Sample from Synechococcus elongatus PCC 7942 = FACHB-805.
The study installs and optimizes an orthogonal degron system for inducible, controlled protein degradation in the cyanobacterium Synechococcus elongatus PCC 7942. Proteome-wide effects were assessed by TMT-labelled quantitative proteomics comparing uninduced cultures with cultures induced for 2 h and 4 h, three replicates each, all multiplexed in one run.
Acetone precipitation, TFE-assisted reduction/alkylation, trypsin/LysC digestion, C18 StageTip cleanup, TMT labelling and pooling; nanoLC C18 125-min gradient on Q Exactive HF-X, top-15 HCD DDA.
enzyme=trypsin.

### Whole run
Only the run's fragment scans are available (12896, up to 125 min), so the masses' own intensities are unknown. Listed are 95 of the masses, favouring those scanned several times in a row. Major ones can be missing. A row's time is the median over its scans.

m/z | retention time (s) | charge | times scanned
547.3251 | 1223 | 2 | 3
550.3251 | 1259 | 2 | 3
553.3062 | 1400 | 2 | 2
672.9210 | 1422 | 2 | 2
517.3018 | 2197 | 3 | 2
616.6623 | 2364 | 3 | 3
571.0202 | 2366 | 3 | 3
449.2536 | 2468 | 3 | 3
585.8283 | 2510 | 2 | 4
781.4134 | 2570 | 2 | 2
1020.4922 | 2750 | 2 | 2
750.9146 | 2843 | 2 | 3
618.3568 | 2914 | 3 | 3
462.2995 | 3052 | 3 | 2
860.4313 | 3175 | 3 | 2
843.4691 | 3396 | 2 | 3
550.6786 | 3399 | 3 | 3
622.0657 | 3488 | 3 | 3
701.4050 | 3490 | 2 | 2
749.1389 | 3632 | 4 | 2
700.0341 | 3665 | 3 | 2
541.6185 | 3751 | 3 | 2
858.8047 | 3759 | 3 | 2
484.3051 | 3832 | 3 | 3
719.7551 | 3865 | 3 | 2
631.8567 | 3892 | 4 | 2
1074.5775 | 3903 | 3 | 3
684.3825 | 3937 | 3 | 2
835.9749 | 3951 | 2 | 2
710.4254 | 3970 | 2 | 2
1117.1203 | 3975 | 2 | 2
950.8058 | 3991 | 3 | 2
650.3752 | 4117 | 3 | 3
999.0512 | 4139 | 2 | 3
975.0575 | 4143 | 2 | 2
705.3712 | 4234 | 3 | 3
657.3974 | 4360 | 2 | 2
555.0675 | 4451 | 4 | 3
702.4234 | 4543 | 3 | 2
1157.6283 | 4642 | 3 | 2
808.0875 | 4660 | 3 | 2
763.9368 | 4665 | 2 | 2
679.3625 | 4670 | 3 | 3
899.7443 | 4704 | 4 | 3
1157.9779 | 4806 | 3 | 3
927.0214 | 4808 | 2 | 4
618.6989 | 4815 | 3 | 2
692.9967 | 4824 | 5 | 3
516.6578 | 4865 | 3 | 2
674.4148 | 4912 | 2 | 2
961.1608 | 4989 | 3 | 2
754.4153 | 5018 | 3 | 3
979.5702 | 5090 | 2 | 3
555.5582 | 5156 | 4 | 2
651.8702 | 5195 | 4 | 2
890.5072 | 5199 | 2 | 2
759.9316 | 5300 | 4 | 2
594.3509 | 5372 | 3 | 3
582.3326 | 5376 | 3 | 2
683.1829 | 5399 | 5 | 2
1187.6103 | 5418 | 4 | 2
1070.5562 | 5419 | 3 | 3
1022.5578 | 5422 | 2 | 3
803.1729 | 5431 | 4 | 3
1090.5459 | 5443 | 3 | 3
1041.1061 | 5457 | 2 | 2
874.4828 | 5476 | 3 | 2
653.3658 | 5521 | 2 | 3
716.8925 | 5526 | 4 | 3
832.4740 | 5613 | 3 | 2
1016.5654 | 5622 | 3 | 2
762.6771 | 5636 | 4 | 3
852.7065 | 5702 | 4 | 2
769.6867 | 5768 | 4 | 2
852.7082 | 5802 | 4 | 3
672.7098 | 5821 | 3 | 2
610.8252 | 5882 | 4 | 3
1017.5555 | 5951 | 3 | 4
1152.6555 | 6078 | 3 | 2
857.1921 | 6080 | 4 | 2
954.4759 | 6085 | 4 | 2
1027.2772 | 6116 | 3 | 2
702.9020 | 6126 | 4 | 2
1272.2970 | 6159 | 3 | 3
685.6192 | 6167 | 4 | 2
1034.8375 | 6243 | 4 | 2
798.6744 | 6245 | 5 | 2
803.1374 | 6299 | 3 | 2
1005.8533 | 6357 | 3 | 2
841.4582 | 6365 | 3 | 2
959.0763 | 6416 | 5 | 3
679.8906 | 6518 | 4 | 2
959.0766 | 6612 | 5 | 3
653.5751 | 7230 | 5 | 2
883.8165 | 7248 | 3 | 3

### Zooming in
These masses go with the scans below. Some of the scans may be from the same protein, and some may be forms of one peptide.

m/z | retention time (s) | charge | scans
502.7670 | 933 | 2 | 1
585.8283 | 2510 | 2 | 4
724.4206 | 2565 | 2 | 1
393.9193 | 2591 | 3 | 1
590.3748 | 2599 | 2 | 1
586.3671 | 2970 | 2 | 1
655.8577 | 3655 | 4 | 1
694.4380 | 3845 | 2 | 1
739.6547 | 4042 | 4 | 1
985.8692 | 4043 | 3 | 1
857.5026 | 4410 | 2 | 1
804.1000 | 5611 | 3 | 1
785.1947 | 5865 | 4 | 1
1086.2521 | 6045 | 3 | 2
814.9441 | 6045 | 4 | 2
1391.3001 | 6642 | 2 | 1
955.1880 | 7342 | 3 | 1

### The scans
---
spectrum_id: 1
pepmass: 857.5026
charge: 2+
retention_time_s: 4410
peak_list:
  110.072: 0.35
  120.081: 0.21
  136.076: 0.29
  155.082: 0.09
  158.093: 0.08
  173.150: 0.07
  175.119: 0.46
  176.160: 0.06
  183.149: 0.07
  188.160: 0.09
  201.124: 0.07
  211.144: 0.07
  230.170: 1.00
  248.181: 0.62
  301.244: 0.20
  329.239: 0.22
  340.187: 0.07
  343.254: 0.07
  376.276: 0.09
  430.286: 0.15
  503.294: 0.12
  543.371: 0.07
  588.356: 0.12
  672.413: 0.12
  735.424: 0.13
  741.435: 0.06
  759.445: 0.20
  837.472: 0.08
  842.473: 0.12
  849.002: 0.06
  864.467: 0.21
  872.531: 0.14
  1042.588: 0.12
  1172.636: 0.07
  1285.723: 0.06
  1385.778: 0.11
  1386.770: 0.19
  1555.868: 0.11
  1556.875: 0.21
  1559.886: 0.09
Peak assignments: 158.093 = y1-NH3, 175.119 = y1, 230.170 = whole tag, 301.244 = a1, 329.239 = b1, 340.187 = int. PLE, 430.286 = b2, 503.294 = y4, 543.371 = b3, 672.413 = b4, 741.435 = b5-H2O, 759.445 = b5, 842.473 = y7, 872.531 = b6, 1042.588 = y9
Sequences that fit: {"[TMT6plex]-VTLESLPLESQLR": "very strong"}

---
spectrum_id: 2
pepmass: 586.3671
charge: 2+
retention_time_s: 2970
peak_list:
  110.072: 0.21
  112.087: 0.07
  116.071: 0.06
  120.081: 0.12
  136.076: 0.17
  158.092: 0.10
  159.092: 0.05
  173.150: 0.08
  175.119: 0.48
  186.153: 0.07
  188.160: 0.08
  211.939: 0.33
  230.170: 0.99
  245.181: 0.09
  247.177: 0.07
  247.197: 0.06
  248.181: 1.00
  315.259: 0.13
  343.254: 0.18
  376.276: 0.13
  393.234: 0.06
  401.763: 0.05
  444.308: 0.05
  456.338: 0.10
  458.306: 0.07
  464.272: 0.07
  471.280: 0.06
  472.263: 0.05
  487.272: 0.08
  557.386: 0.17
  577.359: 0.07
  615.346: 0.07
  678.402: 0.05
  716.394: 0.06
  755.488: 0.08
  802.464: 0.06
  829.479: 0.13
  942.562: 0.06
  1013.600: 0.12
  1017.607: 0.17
Peak assignments: 112.087 = R-NH3 immonium, 158.092 = y1-NH3, 175.119 = y1, 230.170 = whole tag, 315.259 = a1, 343.254 = b1, 456.338 = b2, 557.386 = b3, 577.359 = parent-H2O^2+, 615.346 = y5, 716.394 = y6, 755.488 = b5, 829.479 = y7
Sequences that fit: {"[TMT6plex]-IITPTLER": "very strong"}

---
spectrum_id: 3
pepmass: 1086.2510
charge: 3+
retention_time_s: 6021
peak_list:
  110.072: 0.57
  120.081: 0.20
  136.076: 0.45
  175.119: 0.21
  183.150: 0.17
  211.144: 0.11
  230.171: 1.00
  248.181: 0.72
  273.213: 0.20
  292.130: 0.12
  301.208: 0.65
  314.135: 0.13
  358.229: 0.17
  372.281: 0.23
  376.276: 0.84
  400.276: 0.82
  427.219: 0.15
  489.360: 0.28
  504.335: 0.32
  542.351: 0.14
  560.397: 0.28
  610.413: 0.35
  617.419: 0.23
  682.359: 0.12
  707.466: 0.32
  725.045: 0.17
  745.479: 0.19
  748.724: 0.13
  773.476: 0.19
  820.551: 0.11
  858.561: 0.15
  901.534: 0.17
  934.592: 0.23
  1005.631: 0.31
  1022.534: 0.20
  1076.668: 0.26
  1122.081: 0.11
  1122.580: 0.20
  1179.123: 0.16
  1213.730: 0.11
Peak assignments: 110.072 = H immonium, 120.081 = F immonium, 136.076 = Y immonium, 183.150 = int. PI-CO, 211.144 = int. PI, 230.171 = whole tag, 273.213 = a1, 292.130 = int. YQ, 301.208 = b1, 372.281 = a2, 376.276 = y1, 400.276 = b2, 489.360 = y2, 560.397 = y3, 610.413 = b4, 707.466 = y4, 745.479 = a5, 773.476 = b5, 820.551 = y5, 901.534 = b6, 934.592 = y6, 1005.631 = y7, 1076.668 = y8, 1213.730 = y9
Sequences that fit: {"[TMT6plex]-AVPIYQTTSYVFEDAEHAANLFALK[TMT6plex]": "very strong"}

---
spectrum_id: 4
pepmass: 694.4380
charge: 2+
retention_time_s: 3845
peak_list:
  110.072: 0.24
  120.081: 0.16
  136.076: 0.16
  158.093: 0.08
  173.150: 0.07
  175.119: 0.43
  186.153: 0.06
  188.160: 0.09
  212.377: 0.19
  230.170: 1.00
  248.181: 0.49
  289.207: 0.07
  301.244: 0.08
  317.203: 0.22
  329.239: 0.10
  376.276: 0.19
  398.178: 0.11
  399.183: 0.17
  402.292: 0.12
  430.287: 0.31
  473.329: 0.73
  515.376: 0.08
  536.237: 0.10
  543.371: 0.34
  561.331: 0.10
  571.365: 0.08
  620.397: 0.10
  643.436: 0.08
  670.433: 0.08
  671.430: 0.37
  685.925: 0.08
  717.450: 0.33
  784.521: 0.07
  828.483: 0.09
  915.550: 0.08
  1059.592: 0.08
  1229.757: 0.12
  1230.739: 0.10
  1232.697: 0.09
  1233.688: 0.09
Peak assignments: 120.081 = F immonium, 230.170 = whole tag, 289.207 = a1, 317.203 = b1, 376.276 = y1, 402.292 = a2, 430.287 = b2, 473.329 = y2, 515.376 = a3, 543.371 = b3, 620.397 = y3, 643.436 = a4, 671.430 = b4, 685.925 = parent-NH3^2+, 717.450 = y4, 828.483 = y5-NH3, 915.550 = b6
Sequences that fit: {"[TMT6plex]-SLLQPFPK[TMT6plex]": "very strong"}

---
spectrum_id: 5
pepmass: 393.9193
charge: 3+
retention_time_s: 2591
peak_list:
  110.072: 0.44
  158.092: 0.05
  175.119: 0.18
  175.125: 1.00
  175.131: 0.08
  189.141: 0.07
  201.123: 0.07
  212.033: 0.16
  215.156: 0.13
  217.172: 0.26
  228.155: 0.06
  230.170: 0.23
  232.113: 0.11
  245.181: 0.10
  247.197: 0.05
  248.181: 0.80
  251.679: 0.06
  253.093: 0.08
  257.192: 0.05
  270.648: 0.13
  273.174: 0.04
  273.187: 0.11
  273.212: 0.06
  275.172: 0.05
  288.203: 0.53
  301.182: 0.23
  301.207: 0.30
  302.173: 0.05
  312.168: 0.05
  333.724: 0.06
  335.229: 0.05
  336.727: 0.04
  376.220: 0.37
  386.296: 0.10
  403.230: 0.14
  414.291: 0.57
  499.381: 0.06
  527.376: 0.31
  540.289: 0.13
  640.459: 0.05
Peak assignments: 110.072 = H immonium, 158.092 = y1-NH3, 175.119 = y1, 230.170 = whole tag, 253.093 = int. HD, 270.648 = y4^2+, 273.212 = a1, 288.203 = y2, 301.207 = b1, 386.296 = a2, 403.230 = y3, 414.291 = b2, 499.381 = a3, 527.376 = b3, 540.289 = y4, 640.459 = b4
Sequences that fit: {"[TMT6plex]-ALLLHDLR": "very strong"}

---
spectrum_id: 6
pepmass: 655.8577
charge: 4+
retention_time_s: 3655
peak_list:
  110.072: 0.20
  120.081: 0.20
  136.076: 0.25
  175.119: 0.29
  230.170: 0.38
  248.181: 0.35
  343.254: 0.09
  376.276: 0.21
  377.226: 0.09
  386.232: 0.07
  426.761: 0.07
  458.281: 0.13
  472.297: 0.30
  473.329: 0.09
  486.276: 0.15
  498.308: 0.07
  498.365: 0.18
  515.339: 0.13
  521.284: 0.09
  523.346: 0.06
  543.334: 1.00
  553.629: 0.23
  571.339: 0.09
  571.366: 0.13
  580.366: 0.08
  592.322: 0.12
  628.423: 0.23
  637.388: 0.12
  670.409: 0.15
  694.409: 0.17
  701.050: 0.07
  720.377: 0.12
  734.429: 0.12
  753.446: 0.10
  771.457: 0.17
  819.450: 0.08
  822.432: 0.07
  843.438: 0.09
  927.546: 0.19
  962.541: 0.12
Peak assignments: 120.081 = F immonium, 136.076 = Y immonium, 175.119 = y1, 230.170 = whole tag, 458.281 = b2, 486.276 = y12^3+, 521.284 = y4, 553.629 = y14^3+, 571.366 = b3, 592.322 = y5, 720.377 = y6, 734.429 = b4, 819.450 = y7, 843.438 = b12-NH3^2+, 962.541 = b6
Sequences that fit: {"[TMT6plex]-VELYLDSDRRPEVVQAFAQR": "very strong"}

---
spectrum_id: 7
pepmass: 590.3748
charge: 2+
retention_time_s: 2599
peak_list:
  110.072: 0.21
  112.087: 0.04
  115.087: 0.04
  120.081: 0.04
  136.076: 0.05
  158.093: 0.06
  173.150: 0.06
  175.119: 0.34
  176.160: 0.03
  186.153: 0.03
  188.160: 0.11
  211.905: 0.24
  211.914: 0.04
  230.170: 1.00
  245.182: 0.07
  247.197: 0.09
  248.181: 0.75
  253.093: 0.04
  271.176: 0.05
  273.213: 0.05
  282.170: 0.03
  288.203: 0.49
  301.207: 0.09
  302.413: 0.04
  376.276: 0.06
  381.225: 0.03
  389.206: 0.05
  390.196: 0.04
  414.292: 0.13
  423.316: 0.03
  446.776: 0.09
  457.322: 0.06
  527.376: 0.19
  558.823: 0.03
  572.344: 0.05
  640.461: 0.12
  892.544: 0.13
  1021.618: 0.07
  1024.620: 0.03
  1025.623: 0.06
Same neutral mass as scan 5, at another charge and at about the same time. Shared peaks include that scan's b1, b2, b3, b4, y1 and y2.
Peak assignments: 110.072 = H immonium, 112.087 = R-NH3 immonium, 158.093 = y1-NH3, 175.119 = y1, 230.170 = whole tag, 271.176 = y2-NH3, 273.213 = a1, 288.203 = y2, 301.207 = b1, 414.292 = b2, 446.776 = b6^2+, 527.376 = b3, 640.461 = b4, 892.544 = b6
Sequences that fit: {"[TMT6plex]-ALLLHDLR": "very strong"}

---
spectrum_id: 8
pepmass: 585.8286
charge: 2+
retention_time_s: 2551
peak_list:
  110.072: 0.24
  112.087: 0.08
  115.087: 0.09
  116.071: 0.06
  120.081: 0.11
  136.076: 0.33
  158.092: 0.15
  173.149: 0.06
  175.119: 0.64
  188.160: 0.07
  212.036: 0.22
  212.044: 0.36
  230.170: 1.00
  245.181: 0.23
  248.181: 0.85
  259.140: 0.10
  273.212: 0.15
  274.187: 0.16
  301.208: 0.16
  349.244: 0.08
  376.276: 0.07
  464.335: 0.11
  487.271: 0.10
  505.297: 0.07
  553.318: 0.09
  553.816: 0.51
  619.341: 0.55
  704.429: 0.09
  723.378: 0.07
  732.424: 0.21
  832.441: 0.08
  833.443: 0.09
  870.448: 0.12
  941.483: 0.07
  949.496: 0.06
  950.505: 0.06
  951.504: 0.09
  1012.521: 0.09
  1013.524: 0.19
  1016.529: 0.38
Peak assignments: 112.087 = R-NH3 immonium, 120.081 = F immonium, 136.076 = Y immonium, 158.092 = y1-NH3, 175.119 = y1, 230.170 = whole tag, 259.140 = y2-NH3, 273.212 = a1, 301.208 = b1, 505.297 = b3, 619.341 = b4, 704.429 = a5, 723.378 = y6, 732.424 = b5, 870.448 = y7
Sequences that fit: {"[TMT6plex]-AFGNIYTR": "very strong"}

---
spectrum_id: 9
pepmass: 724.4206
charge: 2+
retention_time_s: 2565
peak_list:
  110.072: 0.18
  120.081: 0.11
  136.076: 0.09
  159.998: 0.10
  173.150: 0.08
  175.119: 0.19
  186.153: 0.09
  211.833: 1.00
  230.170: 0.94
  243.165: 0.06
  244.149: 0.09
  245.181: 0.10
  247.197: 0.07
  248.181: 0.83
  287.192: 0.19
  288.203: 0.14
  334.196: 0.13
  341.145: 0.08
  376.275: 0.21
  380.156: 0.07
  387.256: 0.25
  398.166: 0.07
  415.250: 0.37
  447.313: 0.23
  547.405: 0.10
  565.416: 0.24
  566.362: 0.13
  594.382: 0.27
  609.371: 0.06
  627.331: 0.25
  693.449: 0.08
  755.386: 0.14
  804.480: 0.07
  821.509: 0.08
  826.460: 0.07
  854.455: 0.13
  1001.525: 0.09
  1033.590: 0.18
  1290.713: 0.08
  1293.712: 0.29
Peak assignments: 120.081 = F immonium, 230.170 = whole tag, 287.192 = b1, 341.145 = int. QPD, 376.275 = y1, 387.256 = a2, 415.250 = b2, 447.313 = y2, 594.382 = y3, 627.331 = b4, 693.449 = y4, 755.386 = b5, 804.480 = y5-NH3, 821.509 = y5, 826.460 = a6, 854.455 = b6, 1001.525 = b7, 1033.590 = y7
Sequences that fit: {"[TMT6plex]-GQPDQVFAK[TMT6plex]": "very strong"}

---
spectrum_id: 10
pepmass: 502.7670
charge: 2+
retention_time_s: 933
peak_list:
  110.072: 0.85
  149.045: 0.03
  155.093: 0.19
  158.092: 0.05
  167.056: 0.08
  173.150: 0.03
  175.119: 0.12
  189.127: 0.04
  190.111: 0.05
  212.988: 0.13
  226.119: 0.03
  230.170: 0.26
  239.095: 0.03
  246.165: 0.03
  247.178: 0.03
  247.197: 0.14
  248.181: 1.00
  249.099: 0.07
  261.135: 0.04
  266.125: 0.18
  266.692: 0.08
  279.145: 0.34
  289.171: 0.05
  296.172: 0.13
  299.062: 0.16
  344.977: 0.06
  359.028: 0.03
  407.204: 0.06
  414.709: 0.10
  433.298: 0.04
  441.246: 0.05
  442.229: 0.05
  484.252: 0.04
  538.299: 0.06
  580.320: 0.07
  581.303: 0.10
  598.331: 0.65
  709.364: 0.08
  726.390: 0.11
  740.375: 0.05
Peak assignments: 110.072 = H immonium, 158.092 = y1-NH3, 175.119 = y1, 226.119 = int. QP, 261.135 = b2-H2O, 266.125 = int. HQ, 279.145 = b2, 407.204 = b3, 484.252 = y5-NH3, 580.320 = y6-H2O, 581.303 = y6-NH3, 598.331 = y6, 709.364 = y7-NH3, 726.390 = y7
Sequences that fit: {"[Acetyl]-VHQPPAGTR": "strong"}

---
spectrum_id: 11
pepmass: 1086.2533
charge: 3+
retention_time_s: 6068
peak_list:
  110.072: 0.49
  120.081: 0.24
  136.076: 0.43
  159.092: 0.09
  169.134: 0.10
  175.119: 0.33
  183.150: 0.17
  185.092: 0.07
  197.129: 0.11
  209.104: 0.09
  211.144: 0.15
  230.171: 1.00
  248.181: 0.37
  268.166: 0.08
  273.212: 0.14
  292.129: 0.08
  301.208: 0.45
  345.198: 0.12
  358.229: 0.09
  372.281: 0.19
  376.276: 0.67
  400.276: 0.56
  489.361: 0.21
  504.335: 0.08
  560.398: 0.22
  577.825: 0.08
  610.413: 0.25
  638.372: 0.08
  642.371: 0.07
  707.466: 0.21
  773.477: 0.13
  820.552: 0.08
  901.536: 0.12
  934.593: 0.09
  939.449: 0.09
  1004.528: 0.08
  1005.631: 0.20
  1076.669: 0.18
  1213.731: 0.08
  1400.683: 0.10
The same precursor as scan 3. The peaks in common include scan 3's y2, y3, y4, y5, y6, y7, y8 and y9.
Peak assignments: 110.072 = H immonium, 120.081 = F immonium, 136.076 = Y immonium, 169.134 = int. VP-CO, 183.150 = int. PI-CO, 197.129 = int. VP, 209.104 = int. HA, 211.144 = int. PI, 230.171 = whole tag, 273.212 = a1, 292.129 = int. YQ, 301.208 = b1, 372.281 = a2, 376.276 = y1, 400.276 = b2, 489.361 = y2, 560.398 = y3, 610.413 = b4, 707.466 = y4, 773.477 = b5, 820.552 = y5, 901.536 = b6, 934.593 = y6, 1005.631 = y7, 1076.669 = y8, 1213.731 = y9
Sequences that fit: {"[TMT6plex]-AVPIYQTTSYVFEDAEHAANLFALK[TMT6plex]": "very strong"}

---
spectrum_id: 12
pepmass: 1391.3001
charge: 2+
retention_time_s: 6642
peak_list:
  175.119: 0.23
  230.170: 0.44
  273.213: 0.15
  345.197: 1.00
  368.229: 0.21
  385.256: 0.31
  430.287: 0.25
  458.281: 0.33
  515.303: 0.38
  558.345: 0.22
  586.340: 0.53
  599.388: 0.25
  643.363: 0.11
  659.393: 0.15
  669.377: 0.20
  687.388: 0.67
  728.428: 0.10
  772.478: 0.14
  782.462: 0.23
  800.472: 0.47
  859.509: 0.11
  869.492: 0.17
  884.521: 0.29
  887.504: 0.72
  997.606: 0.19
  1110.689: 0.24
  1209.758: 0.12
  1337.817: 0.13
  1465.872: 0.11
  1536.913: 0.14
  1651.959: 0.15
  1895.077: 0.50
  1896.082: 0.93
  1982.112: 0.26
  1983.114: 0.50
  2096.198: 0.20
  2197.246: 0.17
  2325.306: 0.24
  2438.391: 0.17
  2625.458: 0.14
Peak assignments: 175.119 = y1, 230.170 = whole tag, 345.197 = b1, 368.229 = y3-NH3, 385.256 = y3, 430.287 = a2, 458.281 = b2, 515.303 = b3, 558.345 = a4, 586.340 = b4, 599.388 = y5, 659.393 = a5, 669.377 = b5-H2O, 687.388 = b5, 728.428 = y6, 772.478 = a6, 782.462 = b6-H2O, 800.472 = b6, 859.509 = a7, 869.492 = b7-H2O, 884.521 = y8, 887.504 = b7, 997.606 = y9, 1110.689 = y10, 1209.758 = y11, 1337.817 = y12, 1465.872 = y13, 1536.913 = y14, 1895.077 = y17, 1896.082 = y17 isotope, 1982.112 = y18, 1983.114 = y18 isotope
Sequences that fit: {"[TMT6plex]-DIGATLSPFNAQQVLLGVETLPLR": "very strong"}

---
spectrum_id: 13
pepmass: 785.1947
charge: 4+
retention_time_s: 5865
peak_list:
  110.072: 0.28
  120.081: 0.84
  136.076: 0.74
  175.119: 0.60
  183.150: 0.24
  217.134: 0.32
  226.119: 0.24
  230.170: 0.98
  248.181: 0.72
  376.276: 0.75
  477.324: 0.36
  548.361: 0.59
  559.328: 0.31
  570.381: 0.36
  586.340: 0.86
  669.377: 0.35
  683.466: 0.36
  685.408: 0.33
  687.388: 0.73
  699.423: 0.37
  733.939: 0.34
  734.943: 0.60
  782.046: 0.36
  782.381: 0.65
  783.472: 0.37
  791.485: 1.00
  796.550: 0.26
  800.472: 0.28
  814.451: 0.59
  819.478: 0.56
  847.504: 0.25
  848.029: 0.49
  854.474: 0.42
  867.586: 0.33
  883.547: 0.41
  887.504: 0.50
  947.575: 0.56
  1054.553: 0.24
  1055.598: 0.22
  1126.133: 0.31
Against scan 12, this peptide measures about 356.16 Da heavier. The peaks in common include that scan's b4, b5, b6, b7 and y1.
Peak assignments: 120.081 = F immonium, 175.119 = y1, 230.170 = whole tag, 586.340 = b4, 669.377 = b5-H2O, 687.388 = b5, 733.939 = y13^2+, 783.472 = y14^2+, 800.472 = b6, 847.504 = y15^2+, 887.504 = b7, 1126.133 = y20^2+
Sequences that fit: {"[TMT6plex]-DIGATLSPFNAQQVLLGVETLPLRAER": "strong"}
Probable second peptide in the scan: [TMT6plex]-GLADLDLQFVEAPLPVTGDR, charge 3, m/z 785.77; its peaks: 699.423 = b5, 814.451 = b6, 854.474 = y8, 1054.553 = y10, 1055.598 = b8

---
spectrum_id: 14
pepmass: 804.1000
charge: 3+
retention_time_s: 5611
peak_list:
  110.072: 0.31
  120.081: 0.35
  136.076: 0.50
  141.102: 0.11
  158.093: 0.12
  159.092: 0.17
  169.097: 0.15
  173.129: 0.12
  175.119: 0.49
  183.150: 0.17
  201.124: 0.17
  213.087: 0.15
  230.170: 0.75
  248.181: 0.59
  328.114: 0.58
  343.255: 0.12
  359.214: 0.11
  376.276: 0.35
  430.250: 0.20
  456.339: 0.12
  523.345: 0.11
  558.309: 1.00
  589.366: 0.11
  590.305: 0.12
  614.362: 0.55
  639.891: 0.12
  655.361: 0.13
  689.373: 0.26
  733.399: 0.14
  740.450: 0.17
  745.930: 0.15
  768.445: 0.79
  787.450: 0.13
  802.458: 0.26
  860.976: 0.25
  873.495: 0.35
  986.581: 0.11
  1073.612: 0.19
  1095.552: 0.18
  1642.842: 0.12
Peak assignments: 158.093 = y1-NH3, 159.092 = W immonium, 173.129 = int. SL-CO, 175.119 = y1, 201.124 = int. SL, 213.087 = int. PD, 230.170 = whole tag, 328.114 = int. PDD, 359.214 = b1, 430.250 = b2, 558.309 = b3, 590.305 = y4, 655.361 = b4, 689.373 = y5, 740.450 = a5, 768.445 = b5, 802.458 = y6, 873.495 = y7, 986.581 = y8, 1073.612 = y9, 1095.552 = b8, 1642.842 = y14
Sequences that fit: {"[TMT6plex]-EAQPLPDDLESLAIVQTWR": "very strong"}

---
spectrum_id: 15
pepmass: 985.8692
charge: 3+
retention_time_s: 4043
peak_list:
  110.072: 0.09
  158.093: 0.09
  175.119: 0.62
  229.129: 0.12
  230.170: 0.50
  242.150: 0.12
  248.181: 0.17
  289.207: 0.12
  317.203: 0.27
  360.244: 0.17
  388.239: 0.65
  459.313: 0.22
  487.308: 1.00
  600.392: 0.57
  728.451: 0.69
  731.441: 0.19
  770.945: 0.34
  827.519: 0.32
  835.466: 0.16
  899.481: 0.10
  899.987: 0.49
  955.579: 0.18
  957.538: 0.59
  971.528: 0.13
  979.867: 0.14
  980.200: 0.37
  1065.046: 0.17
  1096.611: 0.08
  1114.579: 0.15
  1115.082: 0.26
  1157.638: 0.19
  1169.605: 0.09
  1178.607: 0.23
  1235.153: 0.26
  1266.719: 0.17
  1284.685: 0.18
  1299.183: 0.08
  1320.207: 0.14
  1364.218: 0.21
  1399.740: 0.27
Peak assignments: 158.093 = y1-NH3, 175.119 = y1, 229.129 = y2-NH3, 230.170 = whole tag, 242.150 = int. IQ, 289.207 = a1, 317.203 = b1, 360.244 = a2, 388.239 = b2, 459.313 = a3, 487.308 = b3, 600.392 = b4, 728.451 = b5, 731.441 = y7, 770.945 = y15^2+, 827.519 = b6, 835.466 = y16^2+, 899.987 = y17^2+, 955.579 = b7, 957.538 = y9, 979.867 = parent-H2O^3+, 980.200 = parent-NH3^3+, 1065.046 = y20^2+, 1096.611 = y10-NH3, 1114.579 = y21^2+, 1115.082 = y21^2+ isotope, 1157.638 = b9, 1178.607 = y22^2+, 1235.153 = y23^2+, 1266.719 = y12-NH3, 1284.685 = y24^2+, 1299.183 = b23^2+, 1320.207 = y25^2+
Sequences that fit: {"[TMT6plex]-SAVIQVQSDEESGLGLRPELTASIAR": "very strong"}

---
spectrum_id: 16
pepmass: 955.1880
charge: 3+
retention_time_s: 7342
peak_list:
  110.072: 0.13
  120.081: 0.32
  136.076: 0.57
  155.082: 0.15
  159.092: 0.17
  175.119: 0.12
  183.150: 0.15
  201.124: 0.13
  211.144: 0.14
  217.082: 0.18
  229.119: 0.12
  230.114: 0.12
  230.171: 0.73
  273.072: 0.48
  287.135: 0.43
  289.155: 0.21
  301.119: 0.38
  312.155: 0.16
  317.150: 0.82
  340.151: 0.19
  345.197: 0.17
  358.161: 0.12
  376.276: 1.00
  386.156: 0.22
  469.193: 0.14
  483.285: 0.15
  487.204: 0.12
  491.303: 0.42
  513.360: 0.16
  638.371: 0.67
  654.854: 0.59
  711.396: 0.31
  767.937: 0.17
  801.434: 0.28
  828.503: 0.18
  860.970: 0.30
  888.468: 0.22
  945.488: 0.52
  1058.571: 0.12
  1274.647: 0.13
Peak assignments: 110.072 = H immonium, 230.171 = whole tag, 483.285 = b7^2+, 654.854 = b10^2+, 711.396 = b11^2+, 767.937 = b12^2+, 828.503 = b6, 860.970 = b14^2+
Sequences that fit: {"[TMT6plex]-LSVGLEHLDDILADLDQALQASQVA": "strong"}

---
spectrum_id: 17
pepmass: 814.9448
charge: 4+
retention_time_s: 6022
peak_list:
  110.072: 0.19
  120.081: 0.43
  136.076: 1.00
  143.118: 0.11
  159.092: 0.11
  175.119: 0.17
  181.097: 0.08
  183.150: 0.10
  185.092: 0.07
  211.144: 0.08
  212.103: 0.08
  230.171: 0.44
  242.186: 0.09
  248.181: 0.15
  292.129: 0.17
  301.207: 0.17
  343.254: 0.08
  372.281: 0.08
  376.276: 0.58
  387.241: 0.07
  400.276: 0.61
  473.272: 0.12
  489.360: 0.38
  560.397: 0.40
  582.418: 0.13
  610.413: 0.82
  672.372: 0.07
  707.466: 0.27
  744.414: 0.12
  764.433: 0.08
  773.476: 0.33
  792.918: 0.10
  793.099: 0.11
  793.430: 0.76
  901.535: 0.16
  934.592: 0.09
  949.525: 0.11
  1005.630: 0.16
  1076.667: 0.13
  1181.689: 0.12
Same neutral mass as scan 11, at another charge. Recurring here: that scan's b6, y1, y2, y3, y4, y6, y7 and y8.
Peak assignments: 110.072 = H immonium, 120.081 = F immonium, 136.076 = Y immonium, 183.150 = int. PI-CO, 211.144 = int. PI, 230.171 = whole tag, 292.129 = int. YQ, 301.207 = b1, 372.281 = a2, 376.276 = y1, 400.276 = b2, 489.360 = y2, 560.397 = y3, 582.418 = a4, 610.413 = b4, 707.466 = y4, 773.476 = b5, 901.535 = b6, 934.592 = y6, 1005.630 = y7, 1076.667 = y8
Sequences that fit: {"[TMT6plex]-AVPIYQTTSYVFEDAEHAANLFALK[TMT6plex]": "strong"}

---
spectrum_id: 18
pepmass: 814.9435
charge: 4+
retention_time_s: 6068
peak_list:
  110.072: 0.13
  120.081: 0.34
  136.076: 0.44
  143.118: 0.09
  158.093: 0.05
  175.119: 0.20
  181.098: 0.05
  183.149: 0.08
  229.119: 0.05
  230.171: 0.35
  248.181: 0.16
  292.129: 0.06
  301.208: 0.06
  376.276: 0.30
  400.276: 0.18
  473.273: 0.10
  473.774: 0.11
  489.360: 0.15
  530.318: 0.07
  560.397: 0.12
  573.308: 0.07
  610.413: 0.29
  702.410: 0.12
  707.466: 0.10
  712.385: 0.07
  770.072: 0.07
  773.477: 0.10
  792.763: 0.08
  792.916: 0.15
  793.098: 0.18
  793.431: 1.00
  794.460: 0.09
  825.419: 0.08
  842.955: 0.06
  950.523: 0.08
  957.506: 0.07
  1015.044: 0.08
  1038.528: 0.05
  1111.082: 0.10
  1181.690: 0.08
The same precursor as scan 17. The peaks in common include that scan's b1, b2, b4, b5, y1, y2, y3 and y4.
Peak assignments: 110.072 = H immonium, 120.081 = F immonium, 136.076 = Y immonium, 230.171 = whole tag, 301.208 = b1, 376.276 = y1, 400.276 = b2, 473.273 = int. VPIY, 489.360 = y2, 560.397 = y3, 610.413 = b4, 707.466 = y4, 773.477 = b5
Sequences that fit: {"[TMT6plex]-AVPIYQTTSYVFEDAEHAANLFALK[TMT6plex]": "strong"}

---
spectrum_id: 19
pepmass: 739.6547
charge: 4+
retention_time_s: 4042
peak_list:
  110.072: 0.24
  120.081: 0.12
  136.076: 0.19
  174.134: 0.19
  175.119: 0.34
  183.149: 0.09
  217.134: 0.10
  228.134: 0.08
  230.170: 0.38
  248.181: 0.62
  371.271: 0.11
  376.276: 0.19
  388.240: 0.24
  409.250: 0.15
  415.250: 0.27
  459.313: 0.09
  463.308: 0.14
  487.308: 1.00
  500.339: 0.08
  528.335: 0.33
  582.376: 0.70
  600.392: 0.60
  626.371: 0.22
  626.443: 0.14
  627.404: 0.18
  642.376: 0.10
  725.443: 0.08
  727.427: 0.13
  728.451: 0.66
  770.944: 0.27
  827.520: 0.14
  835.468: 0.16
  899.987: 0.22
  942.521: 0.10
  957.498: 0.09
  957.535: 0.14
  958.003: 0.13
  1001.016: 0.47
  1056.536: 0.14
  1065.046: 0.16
Same neutral mass as scan 15, in a different charge state and at about the same time. Shared peaks include that scan's b5, b6, y1, y9, y15^2+, y16^2+, y17^2+ and y20^2+.
Peak assignments: 175.119 = y1, 228.134 = int. QV, 230.170 = whole tag, 388.240 = b2, 459.313 = a3, 487.308 = b3, 582.376 = b4-H2O, 600.392 = b4, 642.376 = y12^2+, 727.427 = y14^2+, 728.451 = b5, 770.944 = y15^2+, 827.520 = b6, 835.468 = y16^2+, 899.987 = y17^2+, 957.498 = y18^2+, 957.535 = y9, 958.003 = y18^2+ isotope, 1001.016 = y19^2+, 1056.536 = y20-NH3^2+, 1065.046 = y20^2+
Sequences that fit: {"[TMT6plex]-SAVIQVQSDEESGLGLRPELTASIAR": "very strong"}

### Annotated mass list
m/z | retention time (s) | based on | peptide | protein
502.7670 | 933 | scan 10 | [Acetyl]-VHQPPAGTR | hisZ
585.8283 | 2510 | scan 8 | [TMT6plex]-AFGNIYTR | O-acetylhomoserine/O-acetylserine sulfhydrylase (Q31RB7)
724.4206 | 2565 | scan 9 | [TMT6plex]-GQPDQVFAK[TMT6plex] | hisZ
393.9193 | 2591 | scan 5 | [TMT6plex]-ALLLHDLR | hisZ
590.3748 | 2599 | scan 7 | [TMT6plex]-ALLLHDLR | hisZ
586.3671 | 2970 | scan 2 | [TMT6plex]-IITPTLER | hisZ
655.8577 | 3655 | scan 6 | [TMT6plex]-VELYLDSDRRPEVVQAFAQR | hisZ
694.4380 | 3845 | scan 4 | [TMT6plex]-SLLQPFPK[TMT6plex] | hisZ
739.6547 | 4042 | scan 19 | [TMT6plex]-SAVIQVQSDEESGLGLRPELTASIAR | hisZ
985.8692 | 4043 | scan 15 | [TMT6plex]-SAVIQVQSDEESGLGLRPELTASIAR | hisZ
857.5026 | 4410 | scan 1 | [TMT6plex]-VTLESLPLESQLR | hisZ
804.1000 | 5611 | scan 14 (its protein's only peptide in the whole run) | [TMT6plex]-EAQPLPDDLESLAIVQTWR | Methyltransferase type 11 domain-containing protein (Q31QZ1) (rests on one peptide)
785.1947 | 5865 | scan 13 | [TMT6plex]-DIGATLSPFNAQQVLLGVETLPLRAER | O-acetylhomoserine/O-acetylserine sulfhydrylase (Q31RB7)
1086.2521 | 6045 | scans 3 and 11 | [TMT6plex]-AVPIYQTTSYVFEDAEHAANLFALK[TMT6plex] | O-acetylhomoserine/O-acetylserine sulfhydrylase (Q31RB7)
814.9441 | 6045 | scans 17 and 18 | [TMT6plex]-AVPIYQTTSYVFEDAEHAANLFALK[TMT6plex] | O-acetylhomoserine/O-acetylserine sulfhydrylase (Q31RB7)
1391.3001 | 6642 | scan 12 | [TMT6plex]-DIGATLSPFNAQQVLLGVETLPLR | O-acetylhomoserine/O-acetylserine sulfhydrylase (Q31RB7)
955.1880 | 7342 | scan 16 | [TMT6plex]-LSVGLEHLDDILADLDQALQASQVA | O-acetylhomoserine/O-acetylserine sulfhydrylase (Q31RB7)

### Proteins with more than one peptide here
- Scans 1, 2, 4, 5, 6, 7, 9, 10, 15 and 19: 8 peptides of ATP phosphoribosyltransferase regulatory subunit (hisZ, Q55267). These scans cover residues 2-10, 39-46, 59-84, 172-179, 195-207, 210-226 and 371-390 of its 420 residues.
- Scans 3, 8, 11, 12, 13, 16, 17 and 18: 5 peptides of O-acetylhomoserine/O-acetylserine sulfhydrylase (Synpcc7942_0370, Q31RB7). These scans cover residues 24-56, 275-301 and 410-434 of its 434 residues.